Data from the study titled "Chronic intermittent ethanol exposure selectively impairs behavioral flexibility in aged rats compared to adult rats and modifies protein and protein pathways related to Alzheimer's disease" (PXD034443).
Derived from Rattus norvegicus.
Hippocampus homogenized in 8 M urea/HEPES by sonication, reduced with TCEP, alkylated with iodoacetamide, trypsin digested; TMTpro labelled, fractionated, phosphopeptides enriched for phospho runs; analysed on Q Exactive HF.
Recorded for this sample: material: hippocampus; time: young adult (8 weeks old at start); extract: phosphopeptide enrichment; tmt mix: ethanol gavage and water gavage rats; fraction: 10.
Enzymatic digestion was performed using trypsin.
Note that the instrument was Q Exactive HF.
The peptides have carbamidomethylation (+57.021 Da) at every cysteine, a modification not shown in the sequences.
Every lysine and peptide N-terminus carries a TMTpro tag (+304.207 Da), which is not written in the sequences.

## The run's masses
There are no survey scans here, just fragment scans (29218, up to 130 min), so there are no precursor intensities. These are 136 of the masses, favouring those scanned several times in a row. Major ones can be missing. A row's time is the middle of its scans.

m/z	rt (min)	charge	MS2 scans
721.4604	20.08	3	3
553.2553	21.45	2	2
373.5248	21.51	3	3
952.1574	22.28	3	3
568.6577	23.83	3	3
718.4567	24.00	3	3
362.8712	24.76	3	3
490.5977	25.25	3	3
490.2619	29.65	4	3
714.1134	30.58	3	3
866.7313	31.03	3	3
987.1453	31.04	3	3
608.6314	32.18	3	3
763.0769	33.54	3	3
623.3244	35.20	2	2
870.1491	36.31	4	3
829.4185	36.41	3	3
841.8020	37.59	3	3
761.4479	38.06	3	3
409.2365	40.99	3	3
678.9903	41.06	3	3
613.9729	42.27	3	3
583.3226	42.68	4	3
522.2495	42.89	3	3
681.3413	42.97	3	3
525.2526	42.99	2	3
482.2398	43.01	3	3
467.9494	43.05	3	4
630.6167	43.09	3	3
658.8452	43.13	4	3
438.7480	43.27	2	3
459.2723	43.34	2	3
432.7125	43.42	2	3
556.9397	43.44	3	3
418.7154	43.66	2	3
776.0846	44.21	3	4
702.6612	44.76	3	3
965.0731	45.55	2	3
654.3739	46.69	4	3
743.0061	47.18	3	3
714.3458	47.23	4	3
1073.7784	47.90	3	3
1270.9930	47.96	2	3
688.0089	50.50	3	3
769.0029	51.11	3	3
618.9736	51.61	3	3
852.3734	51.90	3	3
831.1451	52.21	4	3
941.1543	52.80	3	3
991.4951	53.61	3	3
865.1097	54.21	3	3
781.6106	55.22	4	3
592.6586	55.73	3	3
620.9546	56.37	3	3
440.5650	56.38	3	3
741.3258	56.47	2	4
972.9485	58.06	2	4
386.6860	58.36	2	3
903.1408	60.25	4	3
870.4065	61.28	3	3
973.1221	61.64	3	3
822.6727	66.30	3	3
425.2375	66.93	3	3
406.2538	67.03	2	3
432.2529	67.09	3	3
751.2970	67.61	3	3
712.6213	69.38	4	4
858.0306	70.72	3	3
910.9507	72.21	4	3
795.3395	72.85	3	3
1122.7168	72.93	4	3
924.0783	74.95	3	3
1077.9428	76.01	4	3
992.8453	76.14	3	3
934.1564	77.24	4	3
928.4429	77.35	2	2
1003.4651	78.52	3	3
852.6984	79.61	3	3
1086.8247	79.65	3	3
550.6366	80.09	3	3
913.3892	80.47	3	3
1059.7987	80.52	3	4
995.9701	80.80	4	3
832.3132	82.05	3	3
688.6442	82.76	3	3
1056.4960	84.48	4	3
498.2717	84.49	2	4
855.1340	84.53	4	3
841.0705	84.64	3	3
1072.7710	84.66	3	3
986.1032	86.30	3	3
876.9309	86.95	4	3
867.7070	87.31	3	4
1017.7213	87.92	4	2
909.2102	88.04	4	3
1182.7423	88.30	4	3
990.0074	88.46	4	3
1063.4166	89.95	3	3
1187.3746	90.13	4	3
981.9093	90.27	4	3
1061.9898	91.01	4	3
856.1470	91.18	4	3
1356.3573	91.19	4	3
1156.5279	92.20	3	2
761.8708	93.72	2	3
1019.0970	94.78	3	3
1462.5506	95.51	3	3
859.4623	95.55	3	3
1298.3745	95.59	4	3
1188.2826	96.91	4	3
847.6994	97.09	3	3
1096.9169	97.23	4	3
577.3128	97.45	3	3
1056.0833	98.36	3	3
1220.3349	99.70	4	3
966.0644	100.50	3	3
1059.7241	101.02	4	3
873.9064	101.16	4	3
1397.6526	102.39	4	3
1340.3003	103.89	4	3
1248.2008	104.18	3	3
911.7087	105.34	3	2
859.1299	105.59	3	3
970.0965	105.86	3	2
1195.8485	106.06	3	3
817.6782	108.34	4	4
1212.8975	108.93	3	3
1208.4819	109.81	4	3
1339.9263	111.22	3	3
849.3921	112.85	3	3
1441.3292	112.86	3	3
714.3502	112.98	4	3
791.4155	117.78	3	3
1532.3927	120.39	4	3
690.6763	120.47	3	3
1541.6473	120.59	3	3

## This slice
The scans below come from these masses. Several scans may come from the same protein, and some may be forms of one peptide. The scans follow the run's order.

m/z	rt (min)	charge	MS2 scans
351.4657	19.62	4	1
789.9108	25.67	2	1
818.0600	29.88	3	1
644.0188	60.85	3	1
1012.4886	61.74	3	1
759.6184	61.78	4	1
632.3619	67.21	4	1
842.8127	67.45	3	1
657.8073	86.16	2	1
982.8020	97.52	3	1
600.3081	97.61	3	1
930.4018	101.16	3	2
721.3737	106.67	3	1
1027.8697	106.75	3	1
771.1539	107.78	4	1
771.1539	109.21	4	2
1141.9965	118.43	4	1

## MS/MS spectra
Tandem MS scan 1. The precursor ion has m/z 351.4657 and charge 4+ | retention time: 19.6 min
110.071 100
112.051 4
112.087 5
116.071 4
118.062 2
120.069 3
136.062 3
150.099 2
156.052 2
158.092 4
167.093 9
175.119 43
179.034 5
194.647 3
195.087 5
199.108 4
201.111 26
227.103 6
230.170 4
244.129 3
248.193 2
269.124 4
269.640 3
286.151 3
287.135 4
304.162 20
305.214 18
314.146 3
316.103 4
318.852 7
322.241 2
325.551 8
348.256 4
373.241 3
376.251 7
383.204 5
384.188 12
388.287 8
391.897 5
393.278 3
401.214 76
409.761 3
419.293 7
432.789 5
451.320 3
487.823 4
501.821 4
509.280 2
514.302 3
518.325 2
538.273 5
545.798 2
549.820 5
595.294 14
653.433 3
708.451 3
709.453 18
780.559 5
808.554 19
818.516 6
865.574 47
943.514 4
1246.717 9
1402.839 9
Assigned peaks: 175.119 y1 +R, 304.162 y2 +E, 401.214 y3 +P, 201.111 y3 2+, 538.273 y4 +H, 269.640 y4 2+, 595.294 y5 +G, 514.302 y6 2+ +K, 376.251 b1 +A, 808.554 b2 +K, 865.574 b3 +G, 501.821 b4 2+ +H, 158.092 y1-NH3, 286.151 y2-H2O, 287.135 y2-NH3, 383.204 y3-H2O, 384.188 y3-NH3, 348.256 a1, 780.559 a2, 1402.839 prec, 167.093 int GH-CO, 195.087 int GH, 199.108 int PE-CO, 227.103 int PE, 110.071 imm. H, 112.087 imm. R-NH3, 305.214 tag ion
Peptide call: AKGHPER
P(correct): 99%

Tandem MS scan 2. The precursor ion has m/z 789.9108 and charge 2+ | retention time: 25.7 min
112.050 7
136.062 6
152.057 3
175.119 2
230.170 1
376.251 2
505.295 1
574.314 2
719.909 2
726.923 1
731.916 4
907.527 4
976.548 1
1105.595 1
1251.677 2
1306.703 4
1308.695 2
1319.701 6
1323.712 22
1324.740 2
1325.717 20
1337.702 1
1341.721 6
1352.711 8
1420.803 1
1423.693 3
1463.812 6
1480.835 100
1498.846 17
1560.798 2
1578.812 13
Assigned peaks: 175.119 y1 +R, 907.527 y6, 376.251 b1 +A, 505.295 b2 +E, 976.548 y7-H3PO4, 1105.595 y8-H3PO4, 574.314 b3-H3PO4, 1306.703 b8-H3PO4, 1578.812 prec
Peptide call: AES[+79.9663]GGKGER
P(correct): 90%

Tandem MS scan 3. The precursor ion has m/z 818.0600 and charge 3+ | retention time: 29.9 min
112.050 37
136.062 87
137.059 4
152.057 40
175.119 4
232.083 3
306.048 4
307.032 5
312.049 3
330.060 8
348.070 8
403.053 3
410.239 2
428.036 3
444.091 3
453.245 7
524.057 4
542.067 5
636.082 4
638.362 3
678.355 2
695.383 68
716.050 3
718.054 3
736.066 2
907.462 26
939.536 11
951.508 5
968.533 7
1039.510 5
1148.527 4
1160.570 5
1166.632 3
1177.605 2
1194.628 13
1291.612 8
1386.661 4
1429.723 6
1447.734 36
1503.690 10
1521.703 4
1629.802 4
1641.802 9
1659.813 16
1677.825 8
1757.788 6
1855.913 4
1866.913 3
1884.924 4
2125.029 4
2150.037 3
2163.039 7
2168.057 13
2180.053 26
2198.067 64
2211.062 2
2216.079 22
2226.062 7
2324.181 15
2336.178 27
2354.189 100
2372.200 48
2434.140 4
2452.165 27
Assigned peaks: 175.119 y1 +R, 638.362 y6, 695.383 y7 +G, 907.462 y9 +PD, 968.533 b7, 1194.628 b9 +PE, 1757.788 b14, 453.245 y4-NH3, 678.355 y7-NH3, 1160.570 y12-H3PO4, 1386.661 y14-H3PO4, 1855.913 y19-H3PO4, 951.508 b7-NH3, 1177.605 b9-NH3, 1447.734 b12-H3PO4, 1659.813 b14-H3PO4, 1884.924 b17-H3PO4, 1166.632 a9, 2452.165 prec
Peptide call: GHAGGQRPEPSS[+79.9663]PDGPAPPTR
P(correct): 80%
Close rivals: GHAGGQRPEPS[+79.9663]SPDGPAPPTR (10%)

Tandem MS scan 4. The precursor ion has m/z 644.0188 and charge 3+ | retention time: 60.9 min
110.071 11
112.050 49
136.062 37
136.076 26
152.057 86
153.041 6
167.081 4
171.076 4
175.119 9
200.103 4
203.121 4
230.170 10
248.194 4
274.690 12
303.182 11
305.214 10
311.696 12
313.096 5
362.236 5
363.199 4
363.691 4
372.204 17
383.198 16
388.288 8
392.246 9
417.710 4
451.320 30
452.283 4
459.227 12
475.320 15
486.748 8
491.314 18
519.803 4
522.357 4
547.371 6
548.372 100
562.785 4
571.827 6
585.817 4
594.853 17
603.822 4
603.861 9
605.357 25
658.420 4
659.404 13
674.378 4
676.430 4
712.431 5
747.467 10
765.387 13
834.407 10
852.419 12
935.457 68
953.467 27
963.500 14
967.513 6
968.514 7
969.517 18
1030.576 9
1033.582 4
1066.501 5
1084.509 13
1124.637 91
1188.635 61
Assigned peaks: 451.320 y1 +K, 548.372 y2 +P, 274.690 y2 2+, 676.430 y3 +Q, 747.467 y4 +A, 392.246 b1 +S, 491.314 b2 +V, 605.357 b3 +N, 765.387 b4 +C, 852.419 b5 +S, 953.467 b6 +T, 1084.509 b7 +M, 658.420 y3-H2O, 659.404 y3-NH3, 834.407 b5-H2O, 935.457 b6-H2O, 1066.501 b7-H2O, 305.214 tag ion
Peptide call: SVNCSTMVAQPK
P(correct): 99%

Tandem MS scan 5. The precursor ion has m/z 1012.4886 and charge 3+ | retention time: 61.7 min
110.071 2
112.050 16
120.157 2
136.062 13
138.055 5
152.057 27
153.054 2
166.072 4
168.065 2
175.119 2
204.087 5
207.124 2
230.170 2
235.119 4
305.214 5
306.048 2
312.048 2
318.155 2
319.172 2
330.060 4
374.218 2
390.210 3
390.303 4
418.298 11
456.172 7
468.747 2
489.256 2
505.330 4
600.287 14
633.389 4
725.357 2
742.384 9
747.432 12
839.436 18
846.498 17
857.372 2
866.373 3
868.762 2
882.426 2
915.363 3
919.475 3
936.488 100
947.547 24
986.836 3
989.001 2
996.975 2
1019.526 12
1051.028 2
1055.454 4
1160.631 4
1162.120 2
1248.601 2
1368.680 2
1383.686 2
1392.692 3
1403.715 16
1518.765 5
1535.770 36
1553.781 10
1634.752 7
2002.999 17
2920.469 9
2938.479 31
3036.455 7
Assigned peaks: 175.119 y1 +R, 319.172 y3 +GS, 390.210 y4 +A, 742.384 y8, 839.436 y9 +P, 936.488 y10 +P, 468.747 y10 2+, 418.298 b1 +I, 505.330 b2 +S, 633.389 b3 +Q, 747.432 b4 +N, 846.498 b5 +V, 947.547 b6 +T, 725.357 y8-NH3, 1019.526 y11-H3PO4, 1535.770 y17-H3PO4, 866.373 y18-NH3 2+, 1553.781 b12-NH3, 390.303 a1, 207.124 int PH-CO, 235.119 int PH, 456.172 int PDQD, 110.071 imm. H, 305.214 tag ion
Peptide call: ISQNVTPDQDPAGGPHT[+79.9663]PPPPGTAGSR
P(correct): 99%

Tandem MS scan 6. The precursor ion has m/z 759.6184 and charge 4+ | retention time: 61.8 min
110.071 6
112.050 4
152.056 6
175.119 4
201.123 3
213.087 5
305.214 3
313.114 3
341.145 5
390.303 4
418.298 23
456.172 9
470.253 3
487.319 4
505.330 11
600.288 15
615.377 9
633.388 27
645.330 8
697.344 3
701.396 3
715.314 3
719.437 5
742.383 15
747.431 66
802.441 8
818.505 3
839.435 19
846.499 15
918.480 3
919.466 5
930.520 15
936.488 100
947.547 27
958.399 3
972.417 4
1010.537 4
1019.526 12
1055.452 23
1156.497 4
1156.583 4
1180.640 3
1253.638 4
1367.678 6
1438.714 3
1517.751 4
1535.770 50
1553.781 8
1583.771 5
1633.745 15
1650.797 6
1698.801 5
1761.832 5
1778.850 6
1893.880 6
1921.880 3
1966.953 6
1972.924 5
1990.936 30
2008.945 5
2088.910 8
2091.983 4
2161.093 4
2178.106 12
Same neutral mass as scan 5, at another charge and at about the same time. The peaks in common include scan 5's b3, b4, b5, b6, y1, y8, y9 and y10.
Assigned peaks: 175.119 y1 +R, 645.330 y7, 742.383 y8 +P, 839.435 y9 +P, 936.488 y10 +P, 1633.745 y17, 2088.910 y21, 418.298 b1 +I, 505.330 b2 +S, 633.388 b3 +Q, 747.431 b4 +N, 846.499 b5 +V, 947.547 b6 +T, 918.480 y10-H2O, 919.466 y10-NH3, 1019.526 y11-H3PO4, 1156.583 y12-H3PO4, 1253.638 y13-H3PO4, 1367.678 y15-H3PO4, 1438.714 y16-H3PO4, 1535.770 y17-H3PO4, 1650.797 y18-H3PO4, 1778.850 y19-H3PO4, 1893.880 y20-H3PO4, 1990.936 y21-H3PO4, 2091.983 y22-H3PO4, 487.319 b2-H2O, 615.377 b3-H2O, 930.520 b6-NH3, 1553.781 b12-NH3, 390.303 a1, 719.437 a4, 818.505 a5, 201.123 int VT, 213.087 int PD, 341.145 int PDQ, 456.172 int PDQD, 110.071 imm. H, 305.214 tag ion
Peptide call: ISQNVTPDQDPAGGPHT[+79.9663]PPPPGTAGSR
P(correct): 99%

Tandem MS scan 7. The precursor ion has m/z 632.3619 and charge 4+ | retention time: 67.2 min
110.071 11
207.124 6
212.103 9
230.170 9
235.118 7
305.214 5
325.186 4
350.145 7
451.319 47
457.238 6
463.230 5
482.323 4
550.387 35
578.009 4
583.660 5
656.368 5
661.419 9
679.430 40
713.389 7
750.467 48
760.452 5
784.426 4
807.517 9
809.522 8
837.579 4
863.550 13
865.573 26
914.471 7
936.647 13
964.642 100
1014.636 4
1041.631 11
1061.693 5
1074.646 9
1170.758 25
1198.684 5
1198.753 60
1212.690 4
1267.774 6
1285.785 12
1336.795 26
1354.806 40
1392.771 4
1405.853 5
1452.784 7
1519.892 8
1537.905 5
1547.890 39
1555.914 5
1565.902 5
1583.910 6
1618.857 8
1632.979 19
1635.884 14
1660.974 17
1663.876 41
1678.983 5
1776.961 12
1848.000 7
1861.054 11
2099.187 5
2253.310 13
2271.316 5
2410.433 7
Assigned peaks: 451.319 y1 +K, 550.387 y2 +V, 679.430 y3 +E, 750.467 y4 +A, 863.550 y5 +L, 1074.646 y7 +PN, 865.573 b3 +KGA, 964.642 b4 +V, 1061.693 b5 +P, 1198.753 b6 +H, 1285.785 b7 +S, 1452.784 b8 +S[+79.9663], 1663.876 b10 +PN, 1776.961 b11 +L, 1848.000 b12 +A, 661.419 y3-H2O, 1267.774 b7-H2O, 1354.806 b8-H3PO4, 1565.902 b10-H3PO4, 1678.983 b11-H3PO4, 837.579 a3, 936.647 a4, 1170.758 a6, 1635.884 a10, 207.124 int PH-CO, 212.103 int PN, 235.118 int PH, 325.186 int PNL, 110.071 imm. H, 305.214 tag ion
Peptide call: KGAVPHSS[+79.9663]PNLAEVK
P(correct): 95%

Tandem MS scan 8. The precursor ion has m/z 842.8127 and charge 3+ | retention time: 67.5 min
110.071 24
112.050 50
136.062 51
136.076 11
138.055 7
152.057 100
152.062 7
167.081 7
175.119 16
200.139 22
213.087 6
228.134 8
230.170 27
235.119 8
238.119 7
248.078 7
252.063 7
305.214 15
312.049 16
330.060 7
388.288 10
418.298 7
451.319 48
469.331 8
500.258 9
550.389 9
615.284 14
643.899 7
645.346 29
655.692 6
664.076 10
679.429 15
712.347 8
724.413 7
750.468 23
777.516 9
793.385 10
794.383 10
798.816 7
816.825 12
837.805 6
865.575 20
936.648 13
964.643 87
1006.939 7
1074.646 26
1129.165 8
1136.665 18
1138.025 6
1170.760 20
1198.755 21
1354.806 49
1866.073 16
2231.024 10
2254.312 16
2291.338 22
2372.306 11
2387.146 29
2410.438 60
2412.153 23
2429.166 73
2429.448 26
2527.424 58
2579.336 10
Same neutral mass as scan 7, in a different charge state and at about the same time. Recurring here: scan 7's b3, b4, b6, y1, y2, y3, y4 and y7.
Assigned peaks: 451.319 y1 +K, 550.389 y2 +V, 679.429 y3 +E, 750.468 y4 +A, 1074.646 y7 +PNL, 865.575 b3 +KGA, 964.643 b4 +V, 1198.755 b6 +PH, 777.516 b2-NH3, 1354.806 b8-H3PO4, 936.648 a4, 1170.760 a6, 228.134 int GAV, 110.071 imm. H, 305.214 tag ion
Peptide call: KGAVPHSS[+79.9663]PNLAEVK
P(correct): 85%
Close rivals: KGAVPHS[+79.9663]SPNLAEVK (15%)

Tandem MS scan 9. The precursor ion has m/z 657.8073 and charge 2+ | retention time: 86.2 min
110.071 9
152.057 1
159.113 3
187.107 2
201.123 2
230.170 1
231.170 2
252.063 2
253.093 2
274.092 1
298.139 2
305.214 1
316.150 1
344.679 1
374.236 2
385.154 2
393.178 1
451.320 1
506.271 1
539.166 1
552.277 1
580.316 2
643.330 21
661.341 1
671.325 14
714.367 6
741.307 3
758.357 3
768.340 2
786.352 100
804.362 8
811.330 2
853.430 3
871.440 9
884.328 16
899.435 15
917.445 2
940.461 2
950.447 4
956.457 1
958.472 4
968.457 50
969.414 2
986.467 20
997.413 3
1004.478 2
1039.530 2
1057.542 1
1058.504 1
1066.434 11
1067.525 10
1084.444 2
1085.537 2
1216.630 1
Assigned peaks: 231.170 y2 +VL, 884.328 b4, 997.413 b5 +L, 1084.444 b6 +S, 671.325 b3-H3PO4, 786.352 b4-H3PO4, 899.435 b5-H3PO4, 986.467 b6-H3PO4, 1066.434 b6-H2O, 1085.537 b7-H3PO4, 741.307 a3, 969.414 a5, 159.113 int SV-CO, 187.107 int SV, 201.123 int LS, 253.093 int HD, 298.139 int DLS-H2O, 316.150 int DLS, 110.071 imm. H, 305.214 tag ion
Peptide call: S[+79.9663]CHDLSVL
P(correct): 99%

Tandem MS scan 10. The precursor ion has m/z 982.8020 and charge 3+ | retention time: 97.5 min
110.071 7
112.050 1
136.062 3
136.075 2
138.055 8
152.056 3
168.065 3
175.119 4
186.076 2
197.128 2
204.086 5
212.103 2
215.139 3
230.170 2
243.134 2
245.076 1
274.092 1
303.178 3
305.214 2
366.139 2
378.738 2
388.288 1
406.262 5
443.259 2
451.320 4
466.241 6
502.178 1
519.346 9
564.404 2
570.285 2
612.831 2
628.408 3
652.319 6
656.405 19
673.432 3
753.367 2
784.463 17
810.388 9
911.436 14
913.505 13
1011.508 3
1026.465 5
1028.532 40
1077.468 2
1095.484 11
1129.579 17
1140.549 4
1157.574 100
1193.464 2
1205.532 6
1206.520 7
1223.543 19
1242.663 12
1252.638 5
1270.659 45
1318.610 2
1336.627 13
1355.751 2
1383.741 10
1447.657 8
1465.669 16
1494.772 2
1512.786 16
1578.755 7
Assigned peaks: 175.119 y1 +R, 303.178 y2 +Q, 466.241 y3 +Y, 652.319 y4 +W, 753.367 y5 +T, 810.388 y6 +G, 911.436 y7 +T, 1026.465 y8 +D, 1193.464 y9 +S[+79.9663], 406.262 b1 +T, 519.346 b2 +I, 656.405 b3 +H, 784.463 b4 +Q, 913.505 b5 +E, 1028.532 b6 +D, 1157.574 b7 +E, 1270.659 b8 +L, 1383.741 b9 +I, 1512.786 b10 +E, 1095.484 y9-H3PO4, 1223.543 y10-H3PO4, 1336.627 y11-H3PO4, 1465.669 y12-H3PO4, 1578.755 y13-H3PO4, 1011.508 b6-NH3, 1140.549 b7-NH3, 570.285 b7-H2O 2+, 1252.638 b8-H2O, 1494.772 b10-H2O, 628.408 a3, 1129.579 a7, 1242.663 a8, 1355.751 a9, 215.139 int EL-CO, 243.134 int EL, 245.076 int ED, 502.178 int QEDE, 110.071 imm. H, 136.075 imm. Y, 305.214 tag ion
Peptide call: TIHQEDELIEIQS[+79.9663]DTGTWYQR
P(correct): 99%

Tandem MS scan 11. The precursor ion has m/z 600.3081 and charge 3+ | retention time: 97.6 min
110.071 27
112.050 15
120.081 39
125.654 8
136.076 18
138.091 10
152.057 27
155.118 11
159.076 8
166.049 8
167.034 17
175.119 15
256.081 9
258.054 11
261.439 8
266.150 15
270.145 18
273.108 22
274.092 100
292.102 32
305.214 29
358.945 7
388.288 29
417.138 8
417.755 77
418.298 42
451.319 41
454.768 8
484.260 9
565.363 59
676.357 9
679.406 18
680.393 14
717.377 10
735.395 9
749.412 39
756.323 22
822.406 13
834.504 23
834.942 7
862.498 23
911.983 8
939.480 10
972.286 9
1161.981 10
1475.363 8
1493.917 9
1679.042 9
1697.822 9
Assigned peaks: 451.319 y1 +K, 679.406 y3 +NN, 418.298 b1 +L, 565.363 b2 +F, 680.393 b3 +D, 822.406 y4-NH3, 749.412 b4-H3PO4, 862.498 b5-H3PO4, 120.081 imm. F, 305.214 tag ion
Peptide call: LFDS[+79.9663]ICNNK
P(correct): 99%

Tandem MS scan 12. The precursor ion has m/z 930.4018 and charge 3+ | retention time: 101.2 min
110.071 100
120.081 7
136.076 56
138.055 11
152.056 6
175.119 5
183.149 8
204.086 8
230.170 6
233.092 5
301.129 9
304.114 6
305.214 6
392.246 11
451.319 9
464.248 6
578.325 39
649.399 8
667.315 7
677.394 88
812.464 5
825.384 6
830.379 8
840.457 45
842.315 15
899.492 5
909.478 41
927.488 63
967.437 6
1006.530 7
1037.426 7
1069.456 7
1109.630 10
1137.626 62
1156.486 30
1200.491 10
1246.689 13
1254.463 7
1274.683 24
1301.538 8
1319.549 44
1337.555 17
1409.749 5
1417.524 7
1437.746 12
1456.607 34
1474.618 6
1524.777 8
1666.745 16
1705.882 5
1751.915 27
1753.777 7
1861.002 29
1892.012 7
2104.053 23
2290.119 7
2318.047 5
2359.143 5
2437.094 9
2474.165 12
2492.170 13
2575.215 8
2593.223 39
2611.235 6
Assigned peaks: 392.246 b1 +S, 578.325 b2 +W, 677.394 b3 +V, 840.457 b4 +Y, 927.488 b5 +S, 1137.626 b7 +PL, 1274.683 b8 +H, 1437.746 b9 +Y, 1524.777 b10 +S, 1751.915 b12 +AR, 304.114 y3-H3PO4, 1254.463 y12-H3PO4, 1417.524 y13-H3PO4, 909.478 b5-H2O, 1006.530 b6-H2O, 2104.053 b16-H3PO4, 2290.119 b18-H3PO4, 649.399 a3, 812.464 a4, 899.492 a5, 1109.630 a7, 1246.689 a8, 1409.749 a9, 301.129 int HY, 110.071 imm. H, 136.076 imm. Y, 305.214 tag ion
Peptide call: SWVYSPLHYSARPAS[+79.9663]DGES[+79.9663]DT
P(correct): 95%

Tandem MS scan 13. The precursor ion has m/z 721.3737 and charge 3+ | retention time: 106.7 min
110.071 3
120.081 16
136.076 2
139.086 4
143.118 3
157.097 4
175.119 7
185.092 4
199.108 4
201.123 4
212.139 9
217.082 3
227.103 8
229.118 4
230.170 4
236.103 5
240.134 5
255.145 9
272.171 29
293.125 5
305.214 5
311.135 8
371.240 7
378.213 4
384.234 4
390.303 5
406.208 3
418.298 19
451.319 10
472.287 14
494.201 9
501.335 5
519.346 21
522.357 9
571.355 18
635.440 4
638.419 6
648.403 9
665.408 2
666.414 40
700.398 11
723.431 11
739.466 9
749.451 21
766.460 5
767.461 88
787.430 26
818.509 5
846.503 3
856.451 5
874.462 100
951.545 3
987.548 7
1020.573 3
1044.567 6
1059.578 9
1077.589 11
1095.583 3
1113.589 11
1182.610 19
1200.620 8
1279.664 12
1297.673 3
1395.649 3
Assigned peaks: 175.119 y1 +R, 272.171 y2 +P, 371.240 y3 +V, 472.287 y4 +T, 571.355 y5 +V, 700.398 y6 +E, 787.430 y7 +S, 874.462 y8 +S, 987.548 y9 +I, 1044.567 y10 +G, 1395.649 y13 +PSS[+79.9663], 418.298 b1 +I, 519.346 b2 +T, 666.414 b3 +F, 767.461 b4 +T, 951.545 b6 +PS, 255.145 y2-NH3, 856.451 y8-H2O, 1113.589 y11-H3PO4, 1200.620 y12-H3PO4, 1297.673 y13-H3PO4, 501.335 b2-H2O, 648.403 b3-H2O, 749.451 b4-H2O, 846.503 b5-H2O, 1020.573 b7-H3PO4, 1077.589 b8-H3PO4, 390.303 a1, 638.419 a3, 739.466 a4, 157.097 int PS-CO, 185.092 int PS, 199.108 int TP, 201.123 int IS, 217.082 int SE, 229.118 int EV, 120.081 imm. F, 305.214 tag ion
Peptide call: ITFTPSS[+79.9663]GISSEVTVPR
P(correct): 98%

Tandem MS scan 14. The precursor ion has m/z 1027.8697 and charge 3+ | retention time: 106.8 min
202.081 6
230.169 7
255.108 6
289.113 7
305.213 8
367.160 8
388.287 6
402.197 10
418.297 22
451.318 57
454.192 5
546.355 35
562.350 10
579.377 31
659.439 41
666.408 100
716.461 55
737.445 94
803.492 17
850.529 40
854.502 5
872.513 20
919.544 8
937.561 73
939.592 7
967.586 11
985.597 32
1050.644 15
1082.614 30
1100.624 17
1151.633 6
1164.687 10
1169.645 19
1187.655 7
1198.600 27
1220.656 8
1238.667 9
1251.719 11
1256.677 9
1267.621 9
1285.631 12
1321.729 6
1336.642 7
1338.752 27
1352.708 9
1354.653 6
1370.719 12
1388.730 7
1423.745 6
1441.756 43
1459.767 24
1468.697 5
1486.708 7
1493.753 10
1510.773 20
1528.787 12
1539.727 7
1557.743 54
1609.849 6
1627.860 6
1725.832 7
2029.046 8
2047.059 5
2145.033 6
Assigned peaks: 451.318 y1 +K, 579.377 y2 +Q, 666.408 y3 +S, 737.445 y4 +A, 850.529 y5 +L, 937.561 y6 +S, 1050.644 y7 +L, 1164.687 y8 +N, 1251.719 y9 +S, 1338.752 y10 +S, 418.297 b1 +L, 546.355 b2 +Q, 659.439 b3 +L, 716.461 b4 +G, 803.492 b5 +S, 1198.600 b8 +S[+79.9663]LD, 1285.631 b9 +S, 1486.708 b11 +SN, 1557.743 b12 +A, 2145.033 b18, 562.350 y2-NH3, 919.544 y6-H2O, 1321.729 y10-NH3, 872.513 b6-H3PO4, 985.597 b7-H3PO4, 1100.624 b8-H3PO4, 1187.655 b9-H3PO4, 1267.621 b9-H2O, 1354.653 b10-H2O, 1388.730 b11-H3PO4, 1468.697 b11-H2O, 1459.767 b12-H3PO4, 1539.727 b12-H2O, 1725.832 b14-H2O, 2047.059 b18-H3PO4, 202.081 int SN, 289.113 int SSN, 402.197 int SSNL, 305.213 tag ion
Peptide call: LQLGSS[+79.9663]LDSSNASVSSNLSLASQK
P(correct): 98%

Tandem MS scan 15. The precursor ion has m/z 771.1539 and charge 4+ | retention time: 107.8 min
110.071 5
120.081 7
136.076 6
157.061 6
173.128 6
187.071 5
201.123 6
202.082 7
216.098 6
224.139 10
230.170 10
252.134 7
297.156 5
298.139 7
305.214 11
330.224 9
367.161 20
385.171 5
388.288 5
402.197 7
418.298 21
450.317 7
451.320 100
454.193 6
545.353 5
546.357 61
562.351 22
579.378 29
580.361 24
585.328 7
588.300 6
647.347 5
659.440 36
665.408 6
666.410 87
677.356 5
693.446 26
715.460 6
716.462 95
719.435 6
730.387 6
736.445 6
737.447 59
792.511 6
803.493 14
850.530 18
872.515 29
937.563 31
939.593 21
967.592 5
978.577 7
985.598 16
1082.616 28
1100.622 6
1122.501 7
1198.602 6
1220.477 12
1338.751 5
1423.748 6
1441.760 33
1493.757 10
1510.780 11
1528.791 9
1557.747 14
Same neutral mass as scan 14, at another charge. Shared peaks include that scan's b12, y1, y2, y3, y4, y5, y6 and y10.
Assigned peaks: 451.320 y1 +K, 579.378 y2 +Q, 666.410 y3 +S, 737.447 y4 +A, 850.530 y5 +L, 937.563 y6 +S, 1338.751 y10, 418.298 b1 +L, 546.357 b2 +Q, 659.440 b3 +L, 716.462 b4 +G, 803.493 b5 +S, 1198.602 b8 +S[+79.9663]LD, 1557.747 b12, 562.351 y2-NH3, 719.435 y4-H2O, 872.515 b6-H3PO4, 985.598 b7-H3PO4, 1100.622 b8-H3PO4, 173.128 int LS-CO, 201.123 int LS, 202.082 int SN, 216.098 int SQ, 402.197 int SSNL, 305.214 tag ion
Peptide call: LQLGSS[+79.9663]LDSSNASVSSNLSLASQK
P(correct): 95%

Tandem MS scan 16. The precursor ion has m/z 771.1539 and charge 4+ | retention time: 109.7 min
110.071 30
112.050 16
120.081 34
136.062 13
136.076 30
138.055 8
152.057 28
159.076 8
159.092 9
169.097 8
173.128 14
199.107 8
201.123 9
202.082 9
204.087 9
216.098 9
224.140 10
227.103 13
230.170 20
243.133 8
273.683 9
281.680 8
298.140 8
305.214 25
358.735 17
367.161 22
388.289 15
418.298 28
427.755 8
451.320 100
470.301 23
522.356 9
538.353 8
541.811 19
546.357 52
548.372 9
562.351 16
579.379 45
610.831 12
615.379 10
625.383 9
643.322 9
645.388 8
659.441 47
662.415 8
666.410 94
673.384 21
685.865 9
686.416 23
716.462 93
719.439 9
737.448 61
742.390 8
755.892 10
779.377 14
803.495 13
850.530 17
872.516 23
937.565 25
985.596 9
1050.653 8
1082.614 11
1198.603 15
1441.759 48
The same precursor as scan 15, but 2 min later. Recurring here: that scan's b5, b8, y1, y2, y3, y4, y5 and y6.
Assigned peaks: 451.320 y1 +K, 579.379 y2 +Q, 666.410 y3 +S, 737.448 y4 +A, 850.530 y5 +L, 937.565 y6 +S, 1050.653 y7 +L, 418.298 b1 +L, 546.357 b2 +Q, 659.441 b3 +L, 716.462 b4 +G, 803.495 b5 +S, 1198.603 b8 +S[+79.9663]LD, 562.351 y2-NH3, 281.680 y2-NH3 2+, 719.439 y4-H2O, 872.516 b6-H3PO4, 985.596 b7-H3PO4, 159.076 int AS, 173.128 int LS-CO, 201.123 int LS, 202.082 int SN, 216.098 int SQ, 305.214 tag ion
Peptide call: LQLGSS[+79.9663]LDSSNASVSSNLSLASQK
P(correct): 90%

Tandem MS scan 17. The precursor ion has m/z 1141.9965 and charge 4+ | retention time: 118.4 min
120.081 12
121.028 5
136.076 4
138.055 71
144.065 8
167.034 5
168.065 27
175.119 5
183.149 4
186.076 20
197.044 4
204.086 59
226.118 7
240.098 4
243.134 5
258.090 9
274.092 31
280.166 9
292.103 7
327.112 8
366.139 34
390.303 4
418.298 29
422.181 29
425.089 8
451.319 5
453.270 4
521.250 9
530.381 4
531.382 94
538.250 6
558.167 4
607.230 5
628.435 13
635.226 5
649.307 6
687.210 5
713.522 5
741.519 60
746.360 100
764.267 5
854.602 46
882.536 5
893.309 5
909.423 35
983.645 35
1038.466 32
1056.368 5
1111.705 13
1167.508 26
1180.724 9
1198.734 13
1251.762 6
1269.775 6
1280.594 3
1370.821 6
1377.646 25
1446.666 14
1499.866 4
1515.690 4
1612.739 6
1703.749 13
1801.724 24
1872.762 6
Assigned peaks: 175.119 y1 +R, 422.181 y3 +SC, 521.250 y4 +V, 649.307 y5 +Q, 746.360 y6 +P, 909.423 y7 +Y, 1038.466 y8 +E, 1167.508 y9 +E, 1280.594 y10 +L, 1377.646 y11 +P, 1801.724 y14 +PCS[+79.9663], 1872.762 y15 +A, 418.298 b1 +L, 531.382 b2 +I, 628.435 b3 +P, 741.519 b4 +L, 854.602 b5 +L, 983.645 b6 +E, 1111.705 b7 +Q, 1198.734 b8 +S, 1269.775 b9 +A, 1370.821 b10 +T, 1499.866 b11 +E, 1446.666 y12-H3PO4, 1703.749 y14-H3PO4, 1180.724 b8-H2O, 1251.762 b9-H2O, 390.303 a1, 713.522 a4, 226.118 int PQ, 243.134 int LE, 258.090 int PC, 425.089 int PCS[+79.9663], 453.270 int PLLE, 635.226 int PCS[+79.9663]PL, 764.267 int PCS[+79.9663]PLE, 120.081 imm. F, 136.076 imm. Y
Peptide call: LIPLLEQSATEDDS[+79.9663]EEEFFDAPCS[+79.9663]PLEEYPQVSCR
P(correct): 98%

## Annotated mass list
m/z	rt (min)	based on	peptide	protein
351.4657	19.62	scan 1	AKGHPER	Sv2a
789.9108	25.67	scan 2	AES[+79.9663]GGKGER	Sv2a
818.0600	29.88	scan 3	GHAGGQRPEPSS[+79.9663]PDGPAPPTR (site uncertain)	Rem2
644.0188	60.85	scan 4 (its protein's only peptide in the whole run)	SVNCSTMVAQPK	Septin7 (rests on one peptide)
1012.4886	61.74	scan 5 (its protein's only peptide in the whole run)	ISQNVTPDQDPAGGPHT[+79.9663]PPPPGTAGSR	Fam114a1 (rests on one peptide)
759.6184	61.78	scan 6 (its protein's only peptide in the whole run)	ISQNVTPDQDPAGGPHT[+79.9663]PPPPGTAGSR	Fam114a1 (rests on one peptide)
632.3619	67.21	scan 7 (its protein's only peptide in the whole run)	KGAVPHSS[+79.9663]PNLAEVK	Hdac6 (rests on one peptide)
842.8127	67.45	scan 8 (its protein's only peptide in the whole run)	KGAVPHSS[+79.9663]PNLAEVK (site uncertain)	Hdac6 (rests on one peptide)
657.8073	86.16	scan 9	S[+79.9663]CHDLSVL	Rem2 (or a close relative)
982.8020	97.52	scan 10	TIHQEDELIEIQS[+79.9663]DTGTWYQR	Sv2a
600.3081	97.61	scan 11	LFDS[+79.9663]ICNNK	Gnao1 (or a close relative)
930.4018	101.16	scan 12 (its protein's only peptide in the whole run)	SWVYSPLHYSARPAS[+79.9663]DGES[+79.9663]DT	Pip5k1c (rests on one peptide)
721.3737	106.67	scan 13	ITFTPSS[+79.9663]GISSEVTVPR	Tnr
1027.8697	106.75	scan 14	LQLGSS[+79.9663]LDSSNASVSSNLSLASQK	Camk1d
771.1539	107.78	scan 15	LQLGSS[+79.9663]LDSSNASVSSNLSLASQK	Camk1d
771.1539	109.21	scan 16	LQLGSS[+79.9663]LDSSNASVSSNLSLASQK	Camk1d
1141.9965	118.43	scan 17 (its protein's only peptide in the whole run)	LIPLLEQSATEDDS[+79.9663]EEEFFDAPCS[+79.9663]PLEEYPQVSCR	Vps13a (rests on one peptide)

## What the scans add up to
- Scans 1, 2 and 10: 3 peptides of Synaptic vesicle glycoprotein 2A (Sv2a, Q02563). These scans cover residues 104-112, 384-390 and 399-419 of its 742 residues.
- Scans 3 and 9: 2 peptides of GTP-binding protein REM 2 (Rem2, Q9WTY2). These scans cover residues 285-305 and 334-341 of its 341 residues. 1 of the peptides could also come from a close relative.